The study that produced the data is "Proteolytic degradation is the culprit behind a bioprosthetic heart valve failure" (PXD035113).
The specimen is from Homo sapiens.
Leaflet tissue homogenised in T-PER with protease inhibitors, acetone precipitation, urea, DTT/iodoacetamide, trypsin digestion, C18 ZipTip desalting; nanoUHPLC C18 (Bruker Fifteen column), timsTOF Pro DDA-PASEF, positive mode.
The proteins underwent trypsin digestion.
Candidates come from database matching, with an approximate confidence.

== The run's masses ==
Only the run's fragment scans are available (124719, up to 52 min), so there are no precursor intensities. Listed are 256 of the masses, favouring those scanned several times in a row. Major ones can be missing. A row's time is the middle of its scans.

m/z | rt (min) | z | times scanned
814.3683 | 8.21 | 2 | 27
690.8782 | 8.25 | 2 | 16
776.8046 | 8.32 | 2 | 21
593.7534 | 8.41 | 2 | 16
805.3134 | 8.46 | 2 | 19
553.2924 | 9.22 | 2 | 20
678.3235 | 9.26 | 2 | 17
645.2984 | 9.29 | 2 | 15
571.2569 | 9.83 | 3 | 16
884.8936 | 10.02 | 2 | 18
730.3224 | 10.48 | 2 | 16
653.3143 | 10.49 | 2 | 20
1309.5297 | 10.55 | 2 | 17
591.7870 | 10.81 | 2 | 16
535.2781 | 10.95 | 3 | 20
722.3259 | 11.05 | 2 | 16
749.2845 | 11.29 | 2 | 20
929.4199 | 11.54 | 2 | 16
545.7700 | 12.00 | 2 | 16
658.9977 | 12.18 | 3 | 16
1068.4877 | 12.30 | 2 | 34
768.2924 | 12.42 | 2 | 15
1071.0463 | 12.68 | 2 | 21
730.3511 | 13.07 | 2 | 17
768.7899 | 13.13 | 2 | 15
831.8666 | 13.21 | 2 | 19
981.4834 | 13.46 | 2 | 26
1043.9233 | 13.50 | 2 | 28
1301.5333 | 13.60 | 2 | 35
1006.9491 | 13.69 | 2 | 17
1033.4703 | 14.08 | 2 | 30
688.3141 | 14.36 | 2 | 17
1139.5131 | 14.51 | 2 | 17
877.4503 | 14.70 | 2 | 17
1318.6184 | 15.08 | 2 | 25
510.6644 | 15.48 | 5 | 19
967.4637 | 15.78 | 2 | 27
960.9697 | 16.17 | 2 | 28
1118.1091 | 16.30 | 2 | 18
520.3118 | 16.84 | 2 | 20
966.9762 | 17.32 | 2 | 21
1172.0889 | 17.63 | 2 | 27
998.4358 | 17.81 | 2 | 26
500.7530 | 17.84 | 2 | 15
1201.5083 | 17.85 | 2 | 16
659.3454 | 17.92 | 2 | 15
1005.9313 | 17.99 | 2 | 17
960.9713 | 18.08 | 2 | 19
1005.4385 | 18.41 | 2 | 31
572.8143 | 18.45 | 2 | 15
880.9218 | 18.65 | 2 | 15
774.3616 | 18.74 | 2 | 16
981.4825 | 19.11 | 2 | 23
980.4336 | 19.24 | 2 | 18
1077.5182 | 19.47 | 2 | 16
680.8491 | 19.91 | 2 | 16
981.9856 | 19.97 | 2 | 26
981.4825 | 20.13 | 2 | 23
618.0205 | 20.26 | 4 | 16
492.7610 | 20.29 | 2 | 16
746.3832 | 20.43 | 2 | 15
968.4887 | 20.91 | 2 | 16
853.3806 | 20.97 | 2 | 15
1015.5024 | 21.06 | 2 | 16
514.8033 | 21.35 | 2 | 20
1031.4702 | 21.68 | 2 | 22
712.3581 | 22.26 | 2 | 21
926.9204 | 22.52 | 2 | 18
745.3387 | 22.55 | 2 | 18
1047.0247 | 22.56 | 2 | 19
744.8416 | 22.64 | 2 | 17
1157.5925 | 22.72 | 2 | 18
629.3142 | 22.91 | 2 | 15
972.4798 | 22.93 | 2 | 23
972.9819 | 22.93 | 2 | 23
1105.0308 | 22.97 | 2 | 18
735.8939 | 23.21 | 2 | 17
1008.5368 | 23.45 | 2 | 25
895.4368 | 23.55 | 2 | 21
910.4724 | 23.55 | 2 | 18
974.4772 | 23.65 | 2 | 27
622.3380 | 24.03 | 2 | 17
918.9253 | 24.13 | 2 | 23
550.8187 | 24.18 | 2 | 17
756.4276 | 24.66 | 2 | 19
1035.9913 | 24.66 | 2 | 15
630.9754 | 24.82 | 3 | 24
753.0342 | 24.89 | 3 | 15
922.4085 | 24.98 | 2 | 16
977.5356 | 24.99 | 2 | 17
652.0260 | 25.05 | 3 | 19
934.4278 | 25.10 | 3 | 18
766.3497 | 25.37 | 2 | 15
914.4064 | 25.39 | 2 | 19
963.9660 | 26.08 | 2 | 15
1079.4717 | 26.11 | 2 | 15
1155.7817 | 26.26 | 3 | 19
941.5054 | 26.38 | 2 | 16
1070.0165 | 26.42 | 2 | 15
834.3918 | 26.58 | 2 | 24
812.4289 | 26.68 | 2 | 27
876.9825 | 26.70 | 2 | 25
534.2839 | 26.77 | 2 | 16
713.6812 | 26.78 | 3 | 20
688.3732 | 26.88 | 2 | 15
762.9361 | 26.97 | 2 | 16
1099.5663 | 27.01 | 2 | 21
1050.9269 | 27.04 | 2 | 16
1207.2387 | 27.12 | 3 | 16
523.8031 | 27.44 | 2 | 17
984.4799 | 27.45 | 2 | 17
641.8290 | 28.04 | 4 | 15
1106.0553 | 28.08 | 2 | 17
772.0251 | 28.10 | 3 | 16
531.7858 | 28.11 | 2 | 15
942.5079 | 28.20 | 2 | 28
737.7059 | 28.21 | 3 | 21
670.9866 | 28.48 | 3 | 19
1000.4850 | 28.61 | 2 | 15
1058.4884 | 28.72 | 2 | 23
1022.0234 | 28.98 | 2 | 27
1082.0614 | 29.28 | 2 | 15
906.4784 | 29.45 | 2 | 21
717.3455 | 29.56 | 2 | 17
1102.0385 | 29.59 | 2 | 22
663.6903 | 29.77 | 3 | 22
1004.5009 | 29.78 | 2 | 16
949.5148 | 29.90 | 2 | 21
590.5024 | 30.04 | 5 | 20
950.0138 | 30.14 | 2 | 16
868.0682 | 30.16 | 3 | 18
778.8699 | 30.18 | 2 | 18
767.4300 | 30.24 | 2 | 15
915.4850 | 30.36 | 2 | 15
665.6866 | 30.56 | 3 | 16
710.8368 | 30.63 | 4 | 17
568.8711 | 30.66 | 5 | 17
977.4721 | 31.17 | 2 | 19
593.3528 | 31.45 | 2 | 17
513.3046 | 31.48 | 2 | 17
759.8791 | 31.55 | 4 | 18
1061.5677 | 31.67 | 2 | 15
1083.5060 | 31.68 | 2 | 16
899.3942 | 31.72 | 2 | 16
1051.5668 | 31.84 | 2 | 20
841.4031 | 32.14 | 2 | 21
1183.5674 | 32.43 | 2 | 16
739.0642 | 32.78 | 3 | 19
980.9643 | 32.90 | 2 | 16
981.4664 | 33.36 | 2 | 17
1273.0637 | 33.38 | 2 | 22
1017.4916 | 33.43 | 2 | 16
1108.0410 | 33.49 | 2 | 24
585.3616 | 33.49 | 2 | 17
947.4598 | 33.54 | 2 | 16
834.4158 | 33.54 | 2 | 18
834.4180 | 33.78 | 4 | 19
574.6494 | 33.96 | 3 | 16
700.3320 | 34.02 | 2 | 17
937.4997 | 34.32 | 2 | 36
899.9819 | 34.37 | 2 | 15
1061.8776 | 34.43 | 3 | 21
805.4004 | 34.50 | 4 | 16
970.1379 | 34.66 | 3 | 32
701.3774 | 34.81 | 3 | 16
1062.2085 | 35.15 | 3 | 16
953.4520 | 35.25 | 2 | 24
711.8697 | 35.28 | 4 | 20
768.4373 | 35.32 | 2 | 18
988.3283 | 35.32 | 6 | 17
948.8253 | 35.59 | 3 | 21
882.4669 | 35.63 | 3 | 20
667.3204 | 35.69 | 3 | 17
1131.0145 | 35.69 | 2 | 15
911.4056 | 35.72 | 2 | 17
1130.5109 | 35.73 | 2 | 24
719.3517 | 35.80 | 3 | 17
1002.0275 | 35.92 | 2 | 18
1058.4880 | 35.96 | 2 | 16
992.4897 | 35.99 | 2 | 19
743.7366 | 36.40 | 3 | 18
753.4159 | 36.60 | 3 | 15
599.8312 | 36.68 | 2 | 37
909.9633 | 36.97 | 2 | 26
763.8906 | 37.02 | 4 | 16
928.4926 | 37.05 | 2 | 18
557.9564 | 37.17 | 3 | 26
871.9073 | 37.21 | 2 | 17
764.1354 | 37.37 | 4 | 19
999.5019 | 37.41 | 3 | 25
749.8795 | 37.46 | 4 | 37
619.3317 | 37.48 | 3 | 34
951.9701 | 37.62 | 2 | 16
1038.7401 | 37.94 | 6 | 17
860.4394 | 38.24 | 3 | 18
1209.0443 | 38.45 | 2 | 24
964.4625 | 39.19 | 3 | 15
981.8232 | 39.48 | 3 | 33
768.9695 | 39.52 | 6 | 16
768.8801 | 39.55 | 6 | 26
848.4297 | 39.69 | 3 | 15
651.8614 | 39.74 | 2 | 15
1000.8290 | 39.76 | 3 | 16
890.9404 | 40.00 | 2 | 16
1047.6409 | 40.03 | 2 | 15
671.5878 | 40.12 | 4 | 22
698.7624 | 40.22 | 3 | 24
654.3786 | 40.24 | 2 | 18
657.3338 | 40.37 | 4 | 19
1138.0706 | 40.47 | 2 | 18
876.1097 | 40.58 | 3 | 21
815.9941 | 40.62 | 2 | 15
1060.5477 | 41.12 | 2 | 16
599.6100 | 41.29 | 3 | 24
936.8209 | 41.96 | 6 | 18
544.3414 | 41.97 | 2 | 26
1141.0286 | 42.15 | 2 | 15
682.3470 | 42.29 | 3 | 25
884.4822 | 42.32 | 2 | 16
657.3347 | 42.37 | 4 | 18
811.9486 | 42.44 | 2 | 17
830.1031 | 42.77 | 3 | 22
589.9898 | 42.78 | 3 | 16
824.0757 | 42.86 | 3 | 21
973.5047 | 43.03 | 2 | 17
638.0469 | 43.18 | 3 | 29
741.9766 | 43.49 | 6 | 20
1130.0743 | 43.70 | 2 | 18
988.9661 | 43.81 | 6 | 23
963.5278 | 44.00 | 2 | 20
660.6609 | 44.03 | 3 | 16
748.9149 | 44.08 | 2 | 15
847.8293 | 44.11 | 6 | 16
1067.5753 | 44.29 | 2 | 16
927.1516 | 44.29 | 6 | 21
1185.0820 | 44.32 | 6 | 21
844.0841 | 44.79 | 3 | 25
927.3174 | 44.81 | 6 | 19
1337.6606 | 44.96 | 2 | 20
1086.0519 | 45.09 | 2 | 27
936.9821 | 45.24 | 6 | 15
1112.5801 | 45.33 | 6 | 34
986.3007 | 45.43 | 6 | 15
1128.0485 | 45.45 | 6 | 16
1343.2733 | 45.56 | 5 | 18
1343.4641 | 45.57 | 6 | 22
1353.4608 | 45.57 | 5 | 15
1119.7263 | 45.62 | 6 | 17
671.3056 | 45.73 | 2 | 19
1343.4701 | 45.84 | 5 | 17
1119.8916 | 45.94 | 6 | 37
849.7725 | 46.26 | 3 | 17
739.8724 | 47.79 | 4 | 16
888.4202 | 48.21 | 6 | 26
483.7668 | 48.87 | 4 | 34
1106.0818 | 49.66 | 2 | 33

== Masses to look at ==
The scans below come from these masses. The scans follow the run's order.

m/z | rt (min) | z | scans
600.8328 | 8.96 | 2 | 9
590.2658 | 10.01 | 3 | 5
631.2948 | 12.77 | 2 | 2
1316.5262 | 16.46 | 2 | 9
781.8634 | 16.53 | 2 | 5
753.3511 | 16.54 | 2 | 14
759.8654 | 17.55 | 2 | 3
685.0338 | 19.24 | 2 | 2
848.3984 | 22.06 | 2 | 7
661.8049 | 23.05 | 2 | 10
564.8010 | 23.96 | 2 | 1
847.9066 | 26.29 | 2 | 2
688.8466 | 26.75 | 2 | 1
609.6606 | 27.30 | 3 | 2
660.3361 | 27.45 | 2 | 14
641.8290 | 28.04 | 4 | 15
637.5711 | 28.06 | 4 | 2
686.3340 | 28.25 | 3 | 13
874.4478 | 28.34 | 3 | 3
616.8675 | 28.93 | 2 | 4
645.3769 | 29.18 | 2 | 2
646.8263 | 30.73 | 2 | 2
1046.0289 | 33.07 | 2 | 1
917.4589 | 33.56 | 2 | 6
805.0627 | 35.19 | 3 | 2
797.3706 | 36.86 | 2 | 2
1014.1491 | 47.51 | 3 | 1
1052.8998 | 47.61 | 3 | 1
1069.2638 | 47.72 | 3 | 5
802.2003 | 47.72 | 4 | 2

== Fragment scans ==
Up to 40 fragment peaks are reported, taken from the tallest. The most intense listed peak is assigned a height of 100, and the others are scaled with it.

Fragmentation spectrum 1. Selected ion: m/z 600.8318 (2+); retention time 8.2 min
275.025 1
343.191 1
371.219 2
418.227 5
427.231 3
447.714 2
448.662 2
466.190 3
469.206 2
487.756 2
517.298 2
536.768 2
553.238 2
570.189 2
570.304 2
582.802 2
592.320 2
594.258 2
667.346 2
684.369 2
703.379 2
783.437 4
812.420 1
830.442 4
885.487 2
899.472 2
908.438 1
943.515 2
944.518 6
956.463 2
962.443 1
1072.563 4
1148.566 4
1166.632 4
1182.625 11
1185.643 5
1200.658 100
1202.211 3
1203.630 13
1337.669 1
Assigned peaks: 418.23 is y4, 517.30 is y5 +V, 943.52 is y10, 1072.56 is y11 +E, 684.37 is b7, 783.44 is b8 +V, 667.35 is b7-NH3, 592.32 is prec-NH3++, 1200.66 is prec
Putative peptide: KEGQAVAVPSSK, favoured

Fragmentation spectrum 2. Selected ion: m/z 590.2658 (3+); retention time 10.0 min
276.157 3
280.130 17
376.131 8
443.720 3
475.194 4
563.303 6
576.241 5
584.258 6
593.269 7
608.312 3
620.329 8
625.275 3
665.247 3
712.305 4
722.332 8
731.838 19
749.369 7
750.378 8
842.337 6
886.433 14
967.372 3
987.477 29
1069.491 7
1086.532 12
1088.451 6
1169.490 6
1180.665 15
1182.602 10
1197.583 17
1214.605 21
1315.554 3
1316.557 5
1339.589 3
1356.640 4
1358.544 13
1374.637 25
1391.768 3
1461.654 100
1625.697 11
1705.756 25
Assigned peaks: 276.16 is y2 +EK, 563.30 is y5 +STV, 620.33 is y6 +G, 749.37 is y7 +E, 886.43 is y8 +H, 443.72 is y8++, 987.48 is y9 +T, 1086.53 is y10 +V, 1214.61 is y11 +Q, 1374.64 is y12 +C(+57.02), 1461.65 is y13 +S, 1197.58 is y11-NH3, 1356.64 is y12-H2O, 722.33 is y13-H2O++, 665.25 is b5-H2O, 280.13 is a2, 584.26 is prec-H2O+++, 376.13 is internal-SC(+57.02)Q
Putative peptide: (+57.02)-SYSC(+57.02)QVTHEGSTVEK, favoured

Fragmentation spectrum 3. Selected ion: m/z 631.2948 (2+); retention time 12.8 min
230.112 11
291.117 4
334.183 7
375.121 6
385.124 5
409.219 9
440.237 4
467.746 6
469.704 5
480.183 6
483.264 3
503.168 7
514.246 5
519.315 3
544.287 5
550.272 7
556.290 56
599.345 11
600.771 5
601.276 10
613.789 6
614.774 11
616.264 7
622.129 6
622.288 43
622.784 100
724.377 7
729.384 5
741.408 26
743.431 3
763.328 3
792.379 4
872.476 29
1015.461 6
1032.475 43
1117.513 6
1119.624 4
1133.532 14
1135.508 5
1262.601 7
Assigned peaks: 409.22 is y3 +YAR, 556.29 is y4 +F, 741.41 is y5 +K(+57.02), 1032.48 is y7 +C(+57.02)M, 1133.53 is y8 +T, 230.11 is b2 +QT, 724.38 is y5-NH3, 1015.46 is y7-NH3, 503.17 is b4-H2O, 622.29 is prec-H2O++, 622.78 is prec-NH3++
Putative peptide: QTC(+57.02)MK(+57.02)FYAR, favoured

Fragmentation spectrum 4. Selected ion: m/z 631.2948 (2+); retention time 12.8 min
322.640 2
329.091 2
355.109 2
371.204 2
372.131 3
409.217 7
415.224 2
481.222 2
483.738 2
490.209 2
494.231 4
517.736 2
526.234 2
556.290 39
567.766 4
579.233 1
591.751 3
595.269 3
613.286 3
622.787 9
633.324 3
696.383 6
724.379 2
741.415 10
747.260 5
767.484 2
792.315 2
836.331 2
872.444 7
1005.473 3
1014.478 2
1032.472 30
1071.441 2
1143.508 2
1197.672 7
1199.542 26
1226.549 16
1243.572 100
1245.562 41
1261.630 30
Assigned peaks: 409.22 is y3 +YAR, 556.29 is y4 +F, 741.42 is y5 +K(+57.02), 371.20 is y5++, 872.44 is y6 +M, 1032.47 is y7 +C(+57.02), 724.38 is y5-NH3, 372.13 is b3-H2O, 836.33 is b6-NH3, 622.79 is prec-NH3++
Putative peptide: QTC(+57.02)MK(+57.02)FYAR, favoured

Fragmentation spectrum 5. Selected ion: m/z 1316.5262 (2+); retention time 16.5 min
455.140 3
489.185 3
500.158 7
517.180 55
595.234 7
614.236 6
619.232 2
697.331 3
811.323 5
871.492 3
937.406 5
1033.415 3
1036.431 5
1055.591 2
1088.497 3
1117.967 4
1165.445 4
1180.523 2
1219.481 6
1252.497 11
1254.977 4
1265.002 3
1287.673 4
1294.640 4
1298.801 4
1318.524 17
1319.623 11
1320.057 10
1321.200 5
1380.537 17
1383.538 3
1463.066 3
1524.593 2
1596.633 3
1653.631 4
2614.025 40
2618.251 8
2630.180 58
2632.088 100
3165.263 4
Assigned peaks: 595.23 is y5, 811.32 is y7 +SE, 1036.43 is y10 +GPA, 1380.54 is y13 +PC(+57.02)S, 1524.59 is y15 +GS, 517.18 is b4, 614.24 is b5 +P, 1252.50 is b12, 1596.63 is b15 +PC(+57.02)S, 1653.63 is b16 +G, 500.16 is b4-NH3, 1033.42 is b9-H2O, 489.19 is a4
Putative peptide: QC(+57.02)NNPPPQN(+0.98)GGSPC(+57.02)SGPASETLDC(+57.02)S, probable

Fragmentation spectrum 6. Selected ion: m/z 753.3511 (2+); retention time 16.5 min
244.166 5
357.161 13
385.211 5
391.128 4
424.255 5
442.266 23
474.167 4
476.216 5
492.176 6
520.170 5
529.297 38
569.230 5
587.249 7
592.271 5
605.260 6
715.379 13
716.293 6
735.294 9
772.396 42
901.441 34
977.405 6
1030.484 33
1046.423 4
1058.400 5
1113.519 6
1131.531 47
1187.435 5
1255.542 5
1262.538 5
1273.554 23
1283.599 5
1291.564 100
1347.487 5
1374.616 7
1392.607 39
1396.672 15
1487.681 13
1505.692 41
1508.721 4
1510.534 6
Assigned peaks: 244.17 is y2 +PK, 442.27 is y4 +PT, 529.30 is y5 +S, 715.38 is y6 +W, 772.40 is y7 +G, 901.44 is y8 +E, 1030.48 is y9 +E, 1131.53 is y10 +T, 1291.56 is y11 +C(+57.02), 1392.61 is y12 +T, 476.22 is b4, 605.26 is b5 +E, 977.41 is b8 +EGW, 1262.54 is b11 +SPT, 424.26 is y4-H2O, 1113.52 is y10-H2O, 1273.55 is y11-H2O, 357.16 is b3-H2O, 587.25 is b5-H2O, 716.29 is b6-H2O, 1046.42 is b9-H2O, 1505.69 is prec, 391.13 is internal-C(+57.02)TE, 492.18 is internal-TC(+57.02)TE, 520.17 is internal-C(+57.02)TEE
Putative peptide: ITC(+57.02)TEEGWSPTPK, secure

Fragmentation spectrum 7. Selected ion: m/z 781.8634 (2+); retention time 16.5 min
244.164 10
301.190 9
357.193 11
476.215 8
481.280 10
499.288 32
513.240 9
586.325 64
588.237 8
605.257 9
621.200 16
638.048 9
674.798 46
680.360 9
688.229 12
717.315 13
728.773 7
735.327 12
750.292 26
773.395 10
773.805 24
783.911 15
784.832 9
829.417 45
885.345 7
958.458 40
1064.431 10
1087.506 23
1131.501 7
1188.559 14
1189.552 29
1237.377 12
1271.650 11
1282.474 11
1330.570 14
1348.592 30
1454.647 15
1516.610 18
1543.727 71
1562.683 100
Assigned peaks: -
Putative peptide: none found

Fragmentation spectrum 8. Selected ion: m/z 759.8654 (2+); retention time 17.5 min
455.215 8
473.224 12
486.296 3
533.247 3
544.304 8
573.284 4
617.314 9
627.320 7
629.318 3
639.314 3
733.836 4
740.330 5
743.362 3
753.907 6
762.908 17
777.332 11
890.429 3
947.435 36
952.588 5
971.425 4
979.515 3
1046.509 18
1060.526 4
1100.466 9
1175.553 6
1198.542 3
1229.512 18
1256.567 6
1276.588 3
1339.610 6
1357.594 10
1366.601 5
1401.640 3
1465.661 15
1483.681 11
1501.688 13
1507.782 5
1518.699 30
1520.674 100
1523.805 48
Assigned peaks: 777.33 is y6, 890.43 is y7 +L, 947.44 is y8 +G, 1046.51 is y9 +V, 1175.55 is y10 +E, 1276.59 is y11 +T, 473.22 is b4, 629.32 is b6 +VG, 455.22 is b4-H2O
Putative peptide: EITEVGLC(+57.02)QAQDR, secure

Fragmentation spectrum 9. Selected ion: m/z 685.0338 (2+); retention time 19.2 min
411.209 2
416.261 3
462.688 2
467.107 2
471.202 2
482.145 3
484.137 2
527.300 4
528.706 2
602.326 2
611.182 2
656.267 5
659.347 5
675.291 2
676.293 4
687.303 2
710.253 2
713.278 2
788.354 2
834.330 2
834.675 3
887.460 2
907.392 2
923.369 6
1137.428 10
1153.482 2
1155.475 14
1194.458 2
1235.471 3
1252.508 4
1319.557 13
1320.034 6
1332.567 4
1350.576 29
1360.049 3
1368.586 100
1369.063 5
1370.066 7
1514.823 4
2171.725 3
Assigned peaks: -
Putative peptide: none found

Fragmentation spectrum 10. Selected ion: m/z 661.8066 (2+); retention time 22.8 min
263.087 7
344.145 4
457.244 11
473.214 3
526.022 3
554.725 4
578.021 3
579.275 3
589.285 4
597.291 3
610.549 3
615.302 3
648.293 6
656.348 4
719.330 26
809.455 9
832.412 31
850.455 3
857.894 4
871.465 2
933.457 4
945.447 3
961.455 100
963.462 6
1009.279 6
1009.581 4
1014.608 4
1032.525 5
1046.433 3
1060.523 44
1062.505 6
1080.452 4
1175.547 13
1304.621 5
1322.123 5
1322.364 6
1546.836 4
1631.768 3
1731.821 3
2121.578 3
Assigned peaks: 263.09 is y2 +DE, 648.29 is b5, 719.33 is b6 +A, 832.41 is b7 +L, 961.46 is b8 +E, 1060.52 is b9 +V, 1175.55 is b10 +D, 344.15 is y3-H2O, 579.28 is b10-H2O++, 933.46 is a8, 1032.53 is a9
Putative peptide: RPC(+57.02)FSALEVDE, secure

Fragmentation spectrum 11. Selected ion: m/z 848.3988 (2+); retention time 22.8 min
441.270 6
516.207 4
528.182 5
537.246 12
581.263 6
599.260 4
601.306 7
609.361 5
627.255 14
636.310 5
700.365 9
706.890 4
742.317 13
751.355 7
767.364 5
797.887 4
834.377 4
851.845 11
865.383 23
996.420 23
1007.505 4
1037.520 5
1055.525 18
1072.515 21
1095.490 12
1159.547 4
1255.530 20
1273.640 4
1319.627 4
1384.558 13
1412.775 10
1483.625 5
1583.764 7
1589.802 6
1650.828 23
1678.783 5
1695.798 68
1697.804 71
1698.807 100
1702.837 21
Assigned peaks: 537.25 is y4, 636.31 is y5 +V, 751.36 is y6 +N(+0.98), 865.38 is y7 +N, 996.42 is y8 +M, 1095.49 is y9 +V, 1255.53 is y10 +C(+57.02), 1384.56 is y11 +E, 1483.63 is y12 +V, 742.32 is y12++, 441.27 is b4, 601.31 is b5 +C(+57.02), 700.37 is b6 +V, 1159.55 is b10
Putative peptide: LVVEC(+57.02)VMNN(+0.98)VTC(+57.02)TR, uncertain / LVVEC(+57.02)VMN(+0.98)NVTC(+57.02)TR, uncertain
The peaks do not settle the modification site.

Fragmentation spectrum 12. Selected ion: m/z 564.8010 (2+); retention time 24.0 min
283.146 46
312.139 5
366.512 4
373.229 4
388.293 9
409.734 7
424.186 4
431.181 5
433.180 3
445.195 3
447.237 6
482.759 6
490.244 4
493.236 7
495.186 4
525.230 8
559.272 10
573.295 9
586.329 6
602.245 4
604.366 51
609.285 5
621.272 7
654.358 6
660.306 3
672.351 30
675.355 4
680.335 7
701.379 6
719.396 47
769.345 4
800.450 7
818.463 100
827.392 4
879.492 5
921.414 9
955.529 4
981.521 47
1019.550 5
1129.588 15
Assigned peaks: 388.29 is y3 +KLK, 604.37 is y5 +SE, 719.40 is y6 +D, 818.46 is y7 +V, 409.73 is y7++, 981.52 is y8 +Y, 525.23 is b4, 701.38 is y6-H2O, 800.45 is y7-H2O, 482.76 is y8-NH3++, 283.15 is a2
Putative peptide: FYVDSEKLK, secure

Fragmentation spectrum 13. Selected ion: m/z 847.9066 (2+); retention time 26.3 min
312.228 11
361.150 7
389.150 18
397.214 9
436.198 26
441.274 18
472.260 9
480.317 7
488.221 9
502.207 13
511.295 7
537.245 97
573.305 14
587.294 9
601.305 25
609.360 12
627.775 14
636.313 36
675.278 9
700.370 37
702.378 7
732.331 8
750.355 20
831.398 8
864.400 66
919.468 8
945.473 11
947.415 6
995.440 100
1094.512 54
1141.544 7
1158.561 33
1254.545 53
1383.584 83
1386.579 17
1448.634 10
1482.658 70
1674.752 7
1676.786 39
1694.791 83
Assigned peaks: 436.20 is y3 +C(+57.02)TR, 537.25 is y4 +T, 636.31 is y5 +V, 750.36 is y6 +N, 864.40 is y7 +N, 995.44 is y8 +M, 1094.51 is y9 +V, 1254.55 is y10 +C(+57.02), 627.78 is y10++, 1383.58 is y11 +E, 1482.66 is y12 +V, 312.23 is b3 +LVV, 441.27 is b4 +E, 601.31 is b5 +C(+57.02), 700.37 is b6 +V, 1158.56 is b10, 1141.54 is b10-NH3, 573.31 is a5, 389.15 is internal-VEC(+57.02), 488.22 is internal-VVEC(+57.02)
Putative peptide: LVVEC(+57.02)VMNNVTC(+57.02)TR, secure

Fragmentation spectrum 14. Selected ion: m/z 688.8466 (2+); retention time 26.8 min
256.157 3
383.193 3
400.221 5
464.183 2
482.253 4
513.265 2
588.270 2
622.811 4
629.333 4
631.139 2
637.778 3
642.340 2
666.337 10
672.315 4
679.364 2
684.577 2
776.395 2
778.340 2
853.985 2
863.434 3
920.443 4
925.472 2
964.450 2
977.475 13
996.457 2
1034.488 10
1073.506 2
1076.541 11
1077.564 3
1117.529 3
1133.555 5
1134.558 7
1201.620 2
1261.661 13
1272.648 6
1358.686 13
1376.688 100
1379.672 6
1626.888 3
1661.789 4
Assigned peaks: 629.33 is y5, 776.40 is y6 +F, 863.43 is y7 +S, 977.48 is y8 +N, 1076.54 is y9 +V, 1261.66 is y10 +K(+57.02), 400.22 is b3 +DK(+57.02)V, 622.81 is y10-NH3++, 383.19 is b3-NH3, 964.45 is b8-H2O, 1376.69 is prec
Putative peptide: DK(+57.02)VNSFFSTFK, uncertain / (+57.02)-DKVNSFFSTFK, outside chance / D(+57.02)KVNSFFSTFK, outside chance
The peaks do not settle the modification site.

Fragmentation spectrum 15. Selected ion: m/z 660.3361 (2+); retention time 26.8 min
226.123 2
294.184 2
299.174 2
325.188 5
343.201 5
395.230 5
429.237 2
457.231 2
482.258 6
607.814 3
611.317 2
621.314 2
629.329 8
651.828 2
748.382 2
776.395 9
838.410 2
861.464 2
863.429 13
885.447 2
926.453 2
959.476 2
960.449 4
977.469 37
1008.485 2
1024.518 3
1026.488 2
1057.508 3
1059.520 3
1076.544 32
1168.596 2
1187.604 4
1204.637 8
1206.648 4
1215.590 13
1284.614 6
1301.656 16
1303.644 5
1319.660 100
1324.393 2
Assigned peaks: 294.18 is y2 +FK, 395.23 is y3 +T, 482.26 is y4 +S, 629.33 is y5 +F, 776.40 is y6 +F, 863.43 is y7 +S, 977.47 is y8 +N, 1076.54 is y9 +V, 1204.64 is y10 +K, 343.20 is b3 +DKV, 838.41 is b7, 1026.49 is b9 +ST, 611.32 is y5-H2O, 959.48 is y8-H2O, 960.45 is y8-NH3, 1059.52 is y9-NH3, 1187.60 is y10-NH3, 226.12 is b2-H2O, 325.19 is b3-H2O, 1008.49 is b9-H2O, 651.83 is prec-NH3++, 1319.66 is prec
Putative peptide: DKVNSFFSTFK, secure

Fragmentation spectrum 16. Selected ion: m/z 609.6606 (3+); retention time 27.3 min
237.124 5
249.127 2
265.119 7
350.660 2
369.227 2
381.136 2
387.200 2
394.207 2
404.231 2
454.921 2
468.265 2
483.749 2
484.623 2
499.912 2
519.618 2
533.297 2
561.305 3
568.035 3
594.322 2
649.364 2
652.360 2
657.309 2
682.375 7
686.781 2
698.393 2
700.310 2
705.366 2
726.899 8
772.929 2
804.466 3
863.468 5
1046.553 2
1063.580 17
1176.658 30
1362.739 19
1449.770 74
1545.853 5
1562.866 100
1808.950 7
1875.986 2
Assigned peaks: 369.23 is y3 +PPR, 404.23 is y7++, 468.27 is y8++ +Q, 1063.58 is y9 +Q, 1176.66 is y10 +L, 1362.74 is y11 +W, 1449.77 is y12 +S, 1562.87 is y13 +L, 863.47 is y14++ +Y, 265.12 is b2 +TY, 1046.55 is y9-NH3, 1545.85 is y13-NH3, 772.93 is y13-H2O++, 237.12 is a2
Putative peptide: TYLSWLQQRPGQPPR, secure

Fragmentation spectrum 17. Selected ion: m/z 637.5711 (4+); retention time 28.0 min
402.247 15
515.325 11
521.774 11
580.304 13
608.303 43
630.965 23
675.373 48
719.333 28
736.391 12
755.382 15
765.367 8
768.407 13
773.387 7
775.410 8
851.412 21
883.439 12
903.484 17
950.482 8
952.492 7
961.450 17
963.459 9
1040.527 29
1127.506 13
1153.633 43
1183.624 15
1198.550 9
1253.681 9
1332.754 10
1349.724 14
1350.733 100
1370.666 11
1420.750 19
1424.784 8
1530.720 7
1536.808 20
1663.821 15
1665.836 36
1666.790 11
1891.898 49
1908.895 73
Assigned peaks: 402.25 is y4, 515.33 is y5 +I, 775.41 is y7 +EM, 903.48 is y8 +Q, 1040.53 is y9 +H, 1153.63 is y10 +I, 1349.72 is y12 +PV, 675.37 is y12++, 1420.75 is y13 +A, 768.41 is y14++ +D, 608.30 is b6, 755.38 is b7 +F, 883.44 is b8 +Q, 1127.51 is b10 +ED, 1198.55 is b11 +A
Putative peptide: (-17.03)-QKPDGVFQEDAPVIHQEMIGGLR, secure

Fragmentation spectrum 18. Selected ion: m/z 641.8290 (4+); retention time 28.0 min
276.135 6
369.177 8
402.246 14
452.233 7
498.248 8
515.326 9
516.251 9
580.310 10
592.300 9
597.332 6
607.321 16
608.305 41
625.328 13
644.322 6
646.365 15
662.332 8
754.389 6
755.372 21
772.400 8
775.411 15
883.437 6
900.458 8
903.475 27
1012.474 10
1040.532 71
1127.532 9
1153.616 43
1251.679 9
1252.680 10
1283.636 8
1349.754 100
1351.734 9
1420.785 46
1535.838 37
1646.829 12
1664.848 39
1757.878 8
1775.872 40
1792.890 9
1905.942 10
Against scan 17, the neutral mass is about 17.03 Da heavier. The peaks in common include that scan's y4, y5, y7, y8, y9 and y10. Moved by the same mass: that scan's b6 to 625.33, b7 to 772.40, b8 to 900.46.
Assigned peaks: 402.25 is y4, 515.33 is y5 +I, 646.37 is y6 +M, 775.41 is y7 +E, 903.48 is y8 +Q, 452.23 is y8++, 1040.53 is y9 +H, 1153.62 is y10 +I, 1252.68 is y11 +V, 1349.75 is y12 +P, 1420.79 is y13 +A, 1664.85 is y15 +ED, 1792.89 is y16 +Q, 625.33 is b6, 772.40 is b7 +F, 900.46 is b8 +Q, 1646.83 is y15-H2O, 1775.87 is y16-NH3, 607.32 is b6-H2O, 608.31 is b6-NH3, 754.39 is b7-H2O, 755.37 is b7-NH3, 883.44 is b8-NH3, 1012.47 is b9-NH3, 597.33 is a6, 276.14 is internal-FQ, 369.18 is internal-PDGV
Putative peptide: QKPDGVFQEDAPVIHQEMIGGLR, secure

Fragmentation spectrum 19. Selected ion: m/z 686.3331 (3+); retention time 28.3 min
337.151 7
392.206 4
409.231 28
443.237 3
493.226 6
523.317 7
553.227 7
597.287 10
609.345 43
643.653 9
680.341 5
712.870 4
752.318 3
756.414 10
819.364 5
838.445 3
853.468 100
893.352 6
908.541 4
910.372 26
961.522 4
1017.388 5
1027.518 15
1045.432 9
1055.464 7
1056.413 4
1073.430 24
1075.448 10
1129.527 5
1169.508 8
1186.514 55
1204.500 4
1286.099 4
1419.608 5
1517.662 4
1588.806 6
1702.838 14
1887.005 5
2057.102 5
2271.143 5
Assigned peaks: 409.23 is y3 +PHR, 609.35 is y5 +SL, 756.41 is y6 +F, 853.47 is y7 +P, 1702.84 is y13, 392.21 is y3-NH3, 337.15 is b3-H2O, 553.23 is b5-H2O, 910.37 is b7-H2O, 1073.43 is b8-H2O, 1186.51 is b9-H2O, 1517.66 is b12-H2O
Putative peptide: EPQDTYH(+57.02)YLPFSLPHR, outside chance

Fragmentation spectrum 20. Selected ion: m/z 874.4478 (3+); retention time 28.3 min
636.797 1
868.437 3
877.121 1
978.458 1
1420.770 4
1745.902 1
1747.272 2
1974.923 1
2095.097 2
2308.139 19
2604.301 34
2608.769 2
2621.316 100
Assigned peaks: 1420.77 is y13, 2308.14 is y21, 636.80 is b11++, 868.44 is prec-H2O+++, 2621.32 is prec
Putative peptide: (+57.02)-QKPDGVFQEDAPVIHQEMIGGLR, outside chance / QK(+57.02)PDGVFQEDAPVIHQEMIGGLR, outside chance
The peaks do not settle the modification site.

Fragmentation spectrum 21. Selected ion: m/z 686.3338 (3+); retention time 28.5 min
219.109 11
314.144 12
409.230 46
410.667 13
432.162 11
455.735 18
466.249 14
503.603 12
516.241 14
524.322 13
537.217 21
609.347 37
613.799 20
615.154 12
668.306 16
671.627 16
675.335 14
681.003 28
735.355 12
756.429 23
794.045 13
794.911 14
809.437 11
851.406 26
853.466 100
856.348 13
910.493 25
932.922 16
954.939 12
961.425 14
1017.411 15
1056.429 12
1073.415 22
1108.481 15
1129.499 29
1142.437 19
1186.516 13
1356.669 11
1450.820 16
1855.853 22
Assigned peaks: 409.23 is y3 +PHR, 609.35 is y5 +SL, 756.43 is y6 +F, 853.47 is y7 +P, 1073.42 is b8-H2O, 537.22 is b8-H2O++, 1186.52 is b9-H2O, 932.92 is b15-H2O++
Putative peptide: (+57.02)-EPQDTYHYLPFSLPHR, outside chance / EPQDTYH(+57.02)YLPFSLPHR, outside chance / EPQD(+57.02)TYHYLPFSLPHR, outside chance
The peaks do not settle the modification site.

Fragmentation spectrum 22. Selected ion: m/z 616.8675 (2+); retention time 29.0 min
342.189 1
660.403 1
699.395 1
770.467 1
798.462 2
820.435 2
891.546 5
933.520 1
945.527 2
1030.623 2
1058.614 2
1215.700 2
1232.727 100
Assigned peaks: 891.55 is y7, 342.19 is b3 +ANR, 699.40 is b6 +PFL, 798.46 is b7 +V, 945.53 is b8 +F, 1058.61 is b9 +I, 1030.62 is y8-NH3, 770.47 is a7, 1232.73 is prec
Putative peptide: ANRPFLVFIR, probable

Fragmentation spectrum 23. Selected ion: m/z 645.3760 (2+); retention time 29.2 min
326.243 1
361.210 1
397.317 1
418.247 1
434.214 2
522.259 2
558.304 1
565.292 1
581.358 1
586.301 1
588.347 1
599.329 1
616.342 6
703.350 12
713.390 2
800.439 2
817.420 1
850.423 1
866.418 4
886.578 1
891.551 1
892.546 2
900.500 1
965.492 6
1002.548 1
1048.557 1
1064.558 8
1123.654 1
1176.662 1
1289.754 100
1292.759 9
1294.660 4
Assigned peaks: 891.55 is y7, 581.36 is y9++ +NR, 1002.55 is b8, 418.25 is y3-NH3, 1289.75 is prec
Putative peptide: (+57.02)-ANRPFLVFIR, outside chance

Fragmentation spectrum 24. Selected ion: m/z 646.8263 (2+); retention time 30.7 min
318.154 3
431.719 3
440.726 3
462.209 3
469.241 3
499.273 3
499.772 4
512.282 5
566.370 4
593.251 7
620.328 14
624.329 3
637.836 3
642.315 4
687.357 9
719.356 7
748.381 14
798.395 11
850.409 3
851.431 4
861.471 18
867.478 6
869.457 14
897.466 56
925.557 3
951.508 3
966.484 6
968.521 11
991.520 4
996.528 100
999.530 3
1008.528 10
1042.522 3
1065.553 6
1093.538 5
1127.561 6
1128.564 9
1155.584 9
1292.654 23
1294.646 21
Assigned peaks: 1042.52 is y8, 1155.58 is y9 +I, 798.40 is b6, 897.47 is b7 +V, 996.53 is b8 +V, 1127.56 is b9 +M, 440.73 is b7-NH3++, 1292.65 is prec
Putative peptide: HIDREFVVMF, secure

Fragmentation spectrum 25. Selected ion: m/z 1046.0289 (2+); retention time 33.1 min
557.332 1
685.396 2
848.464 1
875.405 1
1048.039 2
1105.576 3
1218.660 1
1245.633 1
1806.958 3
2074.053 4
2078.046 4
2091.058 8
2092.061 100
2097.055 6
Assigned peaks: 557.33 is y5, 685.40 is y6 +Q, 848.46 is y7 +Y, 1105.58 is y9 +AW, 1218.66 is y10 +L
Putative peptide: M(+15.99)SQGISSYLAWYQQKPGK at M+3, probable

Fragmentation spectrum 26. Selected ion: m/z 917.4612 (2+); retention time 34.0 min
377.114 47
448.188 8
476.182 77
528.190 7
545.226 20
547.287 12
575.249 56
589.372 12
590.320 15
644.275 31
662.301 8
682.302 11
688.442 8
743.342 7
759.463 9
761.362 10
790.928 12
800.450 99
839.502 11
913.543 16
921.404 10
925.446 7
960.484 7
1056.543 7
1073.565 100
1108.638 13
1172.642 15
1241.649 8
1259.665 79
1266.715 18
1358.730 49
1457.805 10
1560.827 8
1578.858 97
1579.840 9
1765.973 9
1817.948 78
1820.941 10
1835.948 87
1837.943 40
Assigned peaks: 590.32 is y5, 800.45 is y7 +PL, 913.54 is y8 +L, 1073.57 is y9 +C(+57.02), 1172.64 is y10 +V, 1259.67 is y11 +S, 1358.73 is y12 +V, 1457.81 is y13 +V, 377.11 is b3 +SC(+57.02)E, 476.18 is b4 +V, 575.25 is b5 +V, 761.36 is b7 +SV, 1056.54 is y9-NH3, 1241.65 is y11-H2O, 644.28 is b6-H2O, 743.34 is b7-H2O, 448.19 is a4
Putative peptide: SC(+57.02)EVVSVC(+57.02)LPLNLDTK, secure

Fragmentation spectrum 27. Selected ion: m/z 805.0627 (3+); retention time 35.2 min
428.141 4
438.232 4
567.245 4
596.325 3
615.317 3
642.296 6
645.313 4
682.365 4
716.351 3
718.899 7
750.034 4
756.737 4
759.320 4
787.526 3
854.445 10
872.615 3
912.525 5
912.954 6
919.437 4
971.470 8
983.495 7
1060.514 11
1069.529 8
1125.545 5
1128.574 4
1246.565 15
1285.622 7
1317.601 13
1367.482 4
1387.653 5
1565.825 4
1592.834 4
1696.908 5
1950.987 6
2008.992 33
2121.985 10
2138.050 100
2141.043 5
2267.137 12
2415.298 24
Assigned peaks: 438.23 is y4, 682.37 is y6 +LM, 854.45 is y8 +TA, 983.50 is y9 +E, 718.90 is y13++, 1565.83 is y14 +E, 2008.99 is y18, 2138.05 is y19 +E, 1069.53 is y19++, 567.25 is b9++, 1246.57 is b10 +L, 1317.60 is b11 +A, 1060.51 is y19-H2O++, 2121.99 is b18-NH3, 1125.55 is b20-NH3++
Putative peptide: FQEGQEEERLALETALMYGAK, secure

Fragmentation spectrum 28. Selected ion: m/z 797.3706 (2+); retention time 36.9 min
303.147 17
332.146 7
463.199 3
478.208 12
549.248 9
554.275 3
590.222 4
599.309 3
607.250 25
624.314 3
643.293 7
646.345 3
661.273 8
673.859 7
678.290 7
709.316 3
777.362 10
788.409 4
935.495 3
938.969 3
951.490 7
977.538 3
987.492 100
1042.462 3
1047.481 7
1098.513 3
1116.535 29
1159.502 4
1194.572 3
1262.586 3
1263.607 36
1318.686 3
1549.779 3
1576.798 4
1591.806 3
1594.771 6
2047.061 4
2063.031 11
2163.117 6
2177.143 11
Assigned peaks: 549.25 is y4, 678.29 is y5 +E, 777.36 is y6 +V, 987.49 is y8 +PL, 1116.54 is y9 +E, 1263.61 is y10 +F, 478.21 is b3 +(+57.02)-SWF, 607.25 is b4 +E, 1098.51 is y9-H2O, 303.15 is a2, 463.20 is internal-WFE
Putative peptide: (+57.02)-SWFEPLVEDMQR, favoured

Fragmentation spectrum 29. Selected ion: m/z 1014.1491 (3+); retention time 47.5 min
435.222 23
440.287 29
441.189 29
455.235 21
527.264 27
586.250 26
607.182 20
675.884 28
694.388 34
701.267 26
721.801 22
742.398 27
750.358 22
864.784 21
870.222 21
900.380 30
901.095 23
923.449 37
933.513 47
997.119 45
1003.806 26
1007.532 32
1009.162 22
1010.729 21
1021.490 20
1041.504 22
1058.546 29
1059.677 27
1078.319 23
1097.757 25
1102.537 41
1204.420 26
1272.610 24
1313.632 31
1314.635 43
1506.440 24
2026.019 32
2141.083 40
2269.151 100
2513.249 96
Assigned peaks: 1021.49 is y18++, 2141.08 is y19 +V, 2269.15 is y20 +Q, 1313.63 is y24++, 586.25 is b6, 701.27 is b7 +D, 900.38 is b9 +AQ, 435.22 is y8-H2O++
Putative peptide: DLDANGDAQVDFSEFIVFVAAITSAC(+57.02)HK, uncertain

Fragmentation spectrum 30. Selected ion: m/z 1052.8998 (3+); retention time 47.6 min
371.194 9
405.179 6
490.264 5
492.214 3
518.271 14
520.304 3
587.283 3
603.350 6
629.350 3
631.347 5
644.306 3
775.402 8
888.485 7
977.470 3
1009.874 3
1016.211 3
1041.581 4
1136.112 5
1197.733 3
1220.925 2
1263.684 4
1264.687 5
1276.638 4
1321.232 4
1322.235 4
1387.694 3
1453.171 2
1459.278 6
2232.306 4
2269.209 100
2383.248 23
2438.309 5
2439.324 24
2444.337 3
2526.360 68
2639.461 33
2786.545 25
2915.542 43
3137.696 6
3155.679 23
Assigned peaks: 977.47 is y7, 2269.21 is y19, 2439.32 is y21 +GL, 2526.36 is y22 +S, 1263.68 is y22++, 2639.46 is y23 +L, 2915.54 is y25 +EF, 371.19 is b3 +IQE, 631.35 is b5 +FL, 775.40 is b7 +SG, 888.49 is b8 +L, 603.35 is a5, 405.18 is internal-QEF
Putative peptide: IQEFLSGLPEDTVLLLLNAIHFQGFWR, probable

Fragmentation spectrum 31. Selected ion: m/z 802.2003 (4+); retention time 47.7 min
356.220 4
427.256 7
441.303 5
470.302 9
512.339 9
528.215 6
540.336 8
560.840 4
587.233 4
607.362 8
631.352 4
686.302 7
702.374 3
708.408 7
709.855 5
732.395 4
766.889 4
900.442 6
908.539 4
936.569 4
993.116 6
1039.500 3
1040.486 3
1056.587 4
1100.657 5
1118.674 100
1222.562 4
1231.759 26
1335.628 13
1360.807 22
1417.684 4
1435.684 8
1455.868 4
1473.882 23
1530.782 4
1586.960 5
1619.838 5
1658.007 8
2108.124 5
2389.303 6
Assigned peaks: 470.30 is y4, 607.36 is y5 +H, 708.41 is y6 +T, 908.54 is y8 +TV, 1118.67 is y10 +PL, 1231.76 is y11 +I, 1360.81 is y12 +E, 1473.88 is y13 +L, 1586.96 is y14 +L, 1658.01 is y15 +A, 936.57 is y17++ +TI, 993.12 is y18++ +I, 587.23 is b6, 686.30 is b7 +V, 900.44 is b9 +TL, 1435.68 is b14, 1619.84 is b16 +IA, 1100.66 is y10-H2O, 1455.87 is y13-H2O, 1040.49 is b11-H2O, 1417.68 is b14-H2O, 1530.78 is b15-H2O, 356.22 is internal-LLE, 427.26 is internal-ALLE
Putative peptide: GGVEDEVTLSAYITIALLEIPLTVTHPVVR, secure

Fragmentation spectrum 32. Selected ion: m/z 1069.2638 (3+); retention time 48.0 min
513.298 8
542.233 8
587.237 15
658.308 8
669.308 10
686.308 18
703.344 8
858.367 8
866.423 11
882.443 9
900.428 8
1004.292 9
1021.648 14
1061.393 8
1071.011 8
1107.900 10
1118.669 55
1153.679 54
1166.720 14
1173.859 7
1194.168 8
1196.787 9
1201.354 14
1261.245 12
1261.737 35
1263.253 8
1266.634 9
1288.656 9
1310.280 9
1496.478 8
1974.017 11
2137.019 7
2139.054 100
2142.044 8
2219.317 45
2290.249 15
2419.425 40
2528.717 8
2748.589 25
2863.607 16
The same neutral mass as scan 31, in a different charge state and at about the same time. Recurring here: that scan's b6, b7, b9 and y10.
Assigned peaks: 1118.67 is y10, 2219.32 is y20, 1153.68 is y21++ +S, 2419.43 is y22 +L, 1310.28 is y24++ +VT, 2748.59 is y25 +E, 2863.61 is y26 +D, 587.24 is b6, 686.31 is b7 +V, 900.43 is b9 +TL, 658.31 is a7
Putative peptide: GGVEDEVTLSAYITIALLEIPLTVTHPVVR, probable

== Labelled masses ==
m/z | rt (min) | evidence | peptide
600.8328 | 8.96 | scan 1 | KEGQAVAVPSSK (uncertain)
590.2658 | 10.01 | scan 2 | (+57.02)-SYSC(+57.02)QVTHEGSTVEK (uncertain)
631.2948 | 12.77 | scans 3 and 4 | QTC(+57.02)MK(+57.02)FYAR (uncertain)
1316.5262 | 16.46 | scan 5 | QC(+57.02)NNPPPQN(+0.98)GGSPC(+57.02)SGPASETLDC(+57.02)S
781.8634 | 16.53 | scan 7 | no label
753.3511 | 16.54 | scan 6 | ITC(+57.02)TEEGWSPTPK
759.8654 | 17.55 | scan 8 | EITEVGLC(+57.02)QAQDR
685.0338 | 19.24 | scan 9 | no label
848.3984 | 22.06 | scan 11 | LVVEC(+57.02)VMNN(+0.98)VTC(+57.02)TR (site uncertain)
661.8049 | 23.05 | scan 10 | RPC(+57.02)FSALEVDE
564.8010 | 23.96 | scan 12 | FYVDSEKLK
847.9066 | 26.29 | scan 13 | LVVEC(+57.02)VMNNVTC(+57.02)TR
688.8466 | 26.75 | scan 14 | DK(+57.02)VNSFFSTFK (only a guess)
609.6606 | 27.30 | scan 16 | TYLSWLQQRPGQPPR
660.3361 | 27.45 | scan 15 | DKVNSFFSTFK
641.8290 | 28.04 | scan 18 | QKPDGVFQEDAPVIHQEMIGGLR
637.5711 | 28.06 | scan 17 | (-17.03)-QKPDGVFQEDAPVIHQEMIGGLR
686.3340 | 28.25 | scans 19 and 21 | EPQDTYH(+57.02)YLPFSLPHR (only a guess)
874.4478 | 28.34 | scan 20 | (+57.02)-QKPDGVFQEDAPVIHQEMIGGLR (only a guess)
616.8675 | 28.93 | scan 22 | ANRPFLVFIR
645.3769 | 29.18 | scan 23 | (+57.02)-ANRPFLVFIR (only a guess)
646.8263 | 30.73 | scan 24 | HIDREFVVMF
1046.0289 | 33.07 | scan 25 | M(+15.99)SQGISSYLAWYQQKPGK at M+3
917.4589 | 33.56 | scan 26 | SC(+57.02)EVVSVC(+57.02)LPLNLDTK
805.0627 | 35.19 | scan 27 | FQEGQEEERLALETALMYGAK
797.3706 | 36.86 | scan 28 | (+57.02)-SWFEPLVEDMQR (uncertain)
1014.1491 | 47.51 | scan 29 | DLDANGDAQVDFSEFIVFVAAITSAC(+57.02)HK (uncertain)
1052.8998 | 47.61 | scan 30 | IQEFLSGLPEDTVLLLLNAIHFQGFWR
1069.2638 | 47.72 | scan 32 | GGVEDEVTLSAYITIALLEIPLTVTHPVVR
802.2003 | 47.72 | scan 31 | GGVEDEVTLSAYITIALLEIPLTVTHPVVR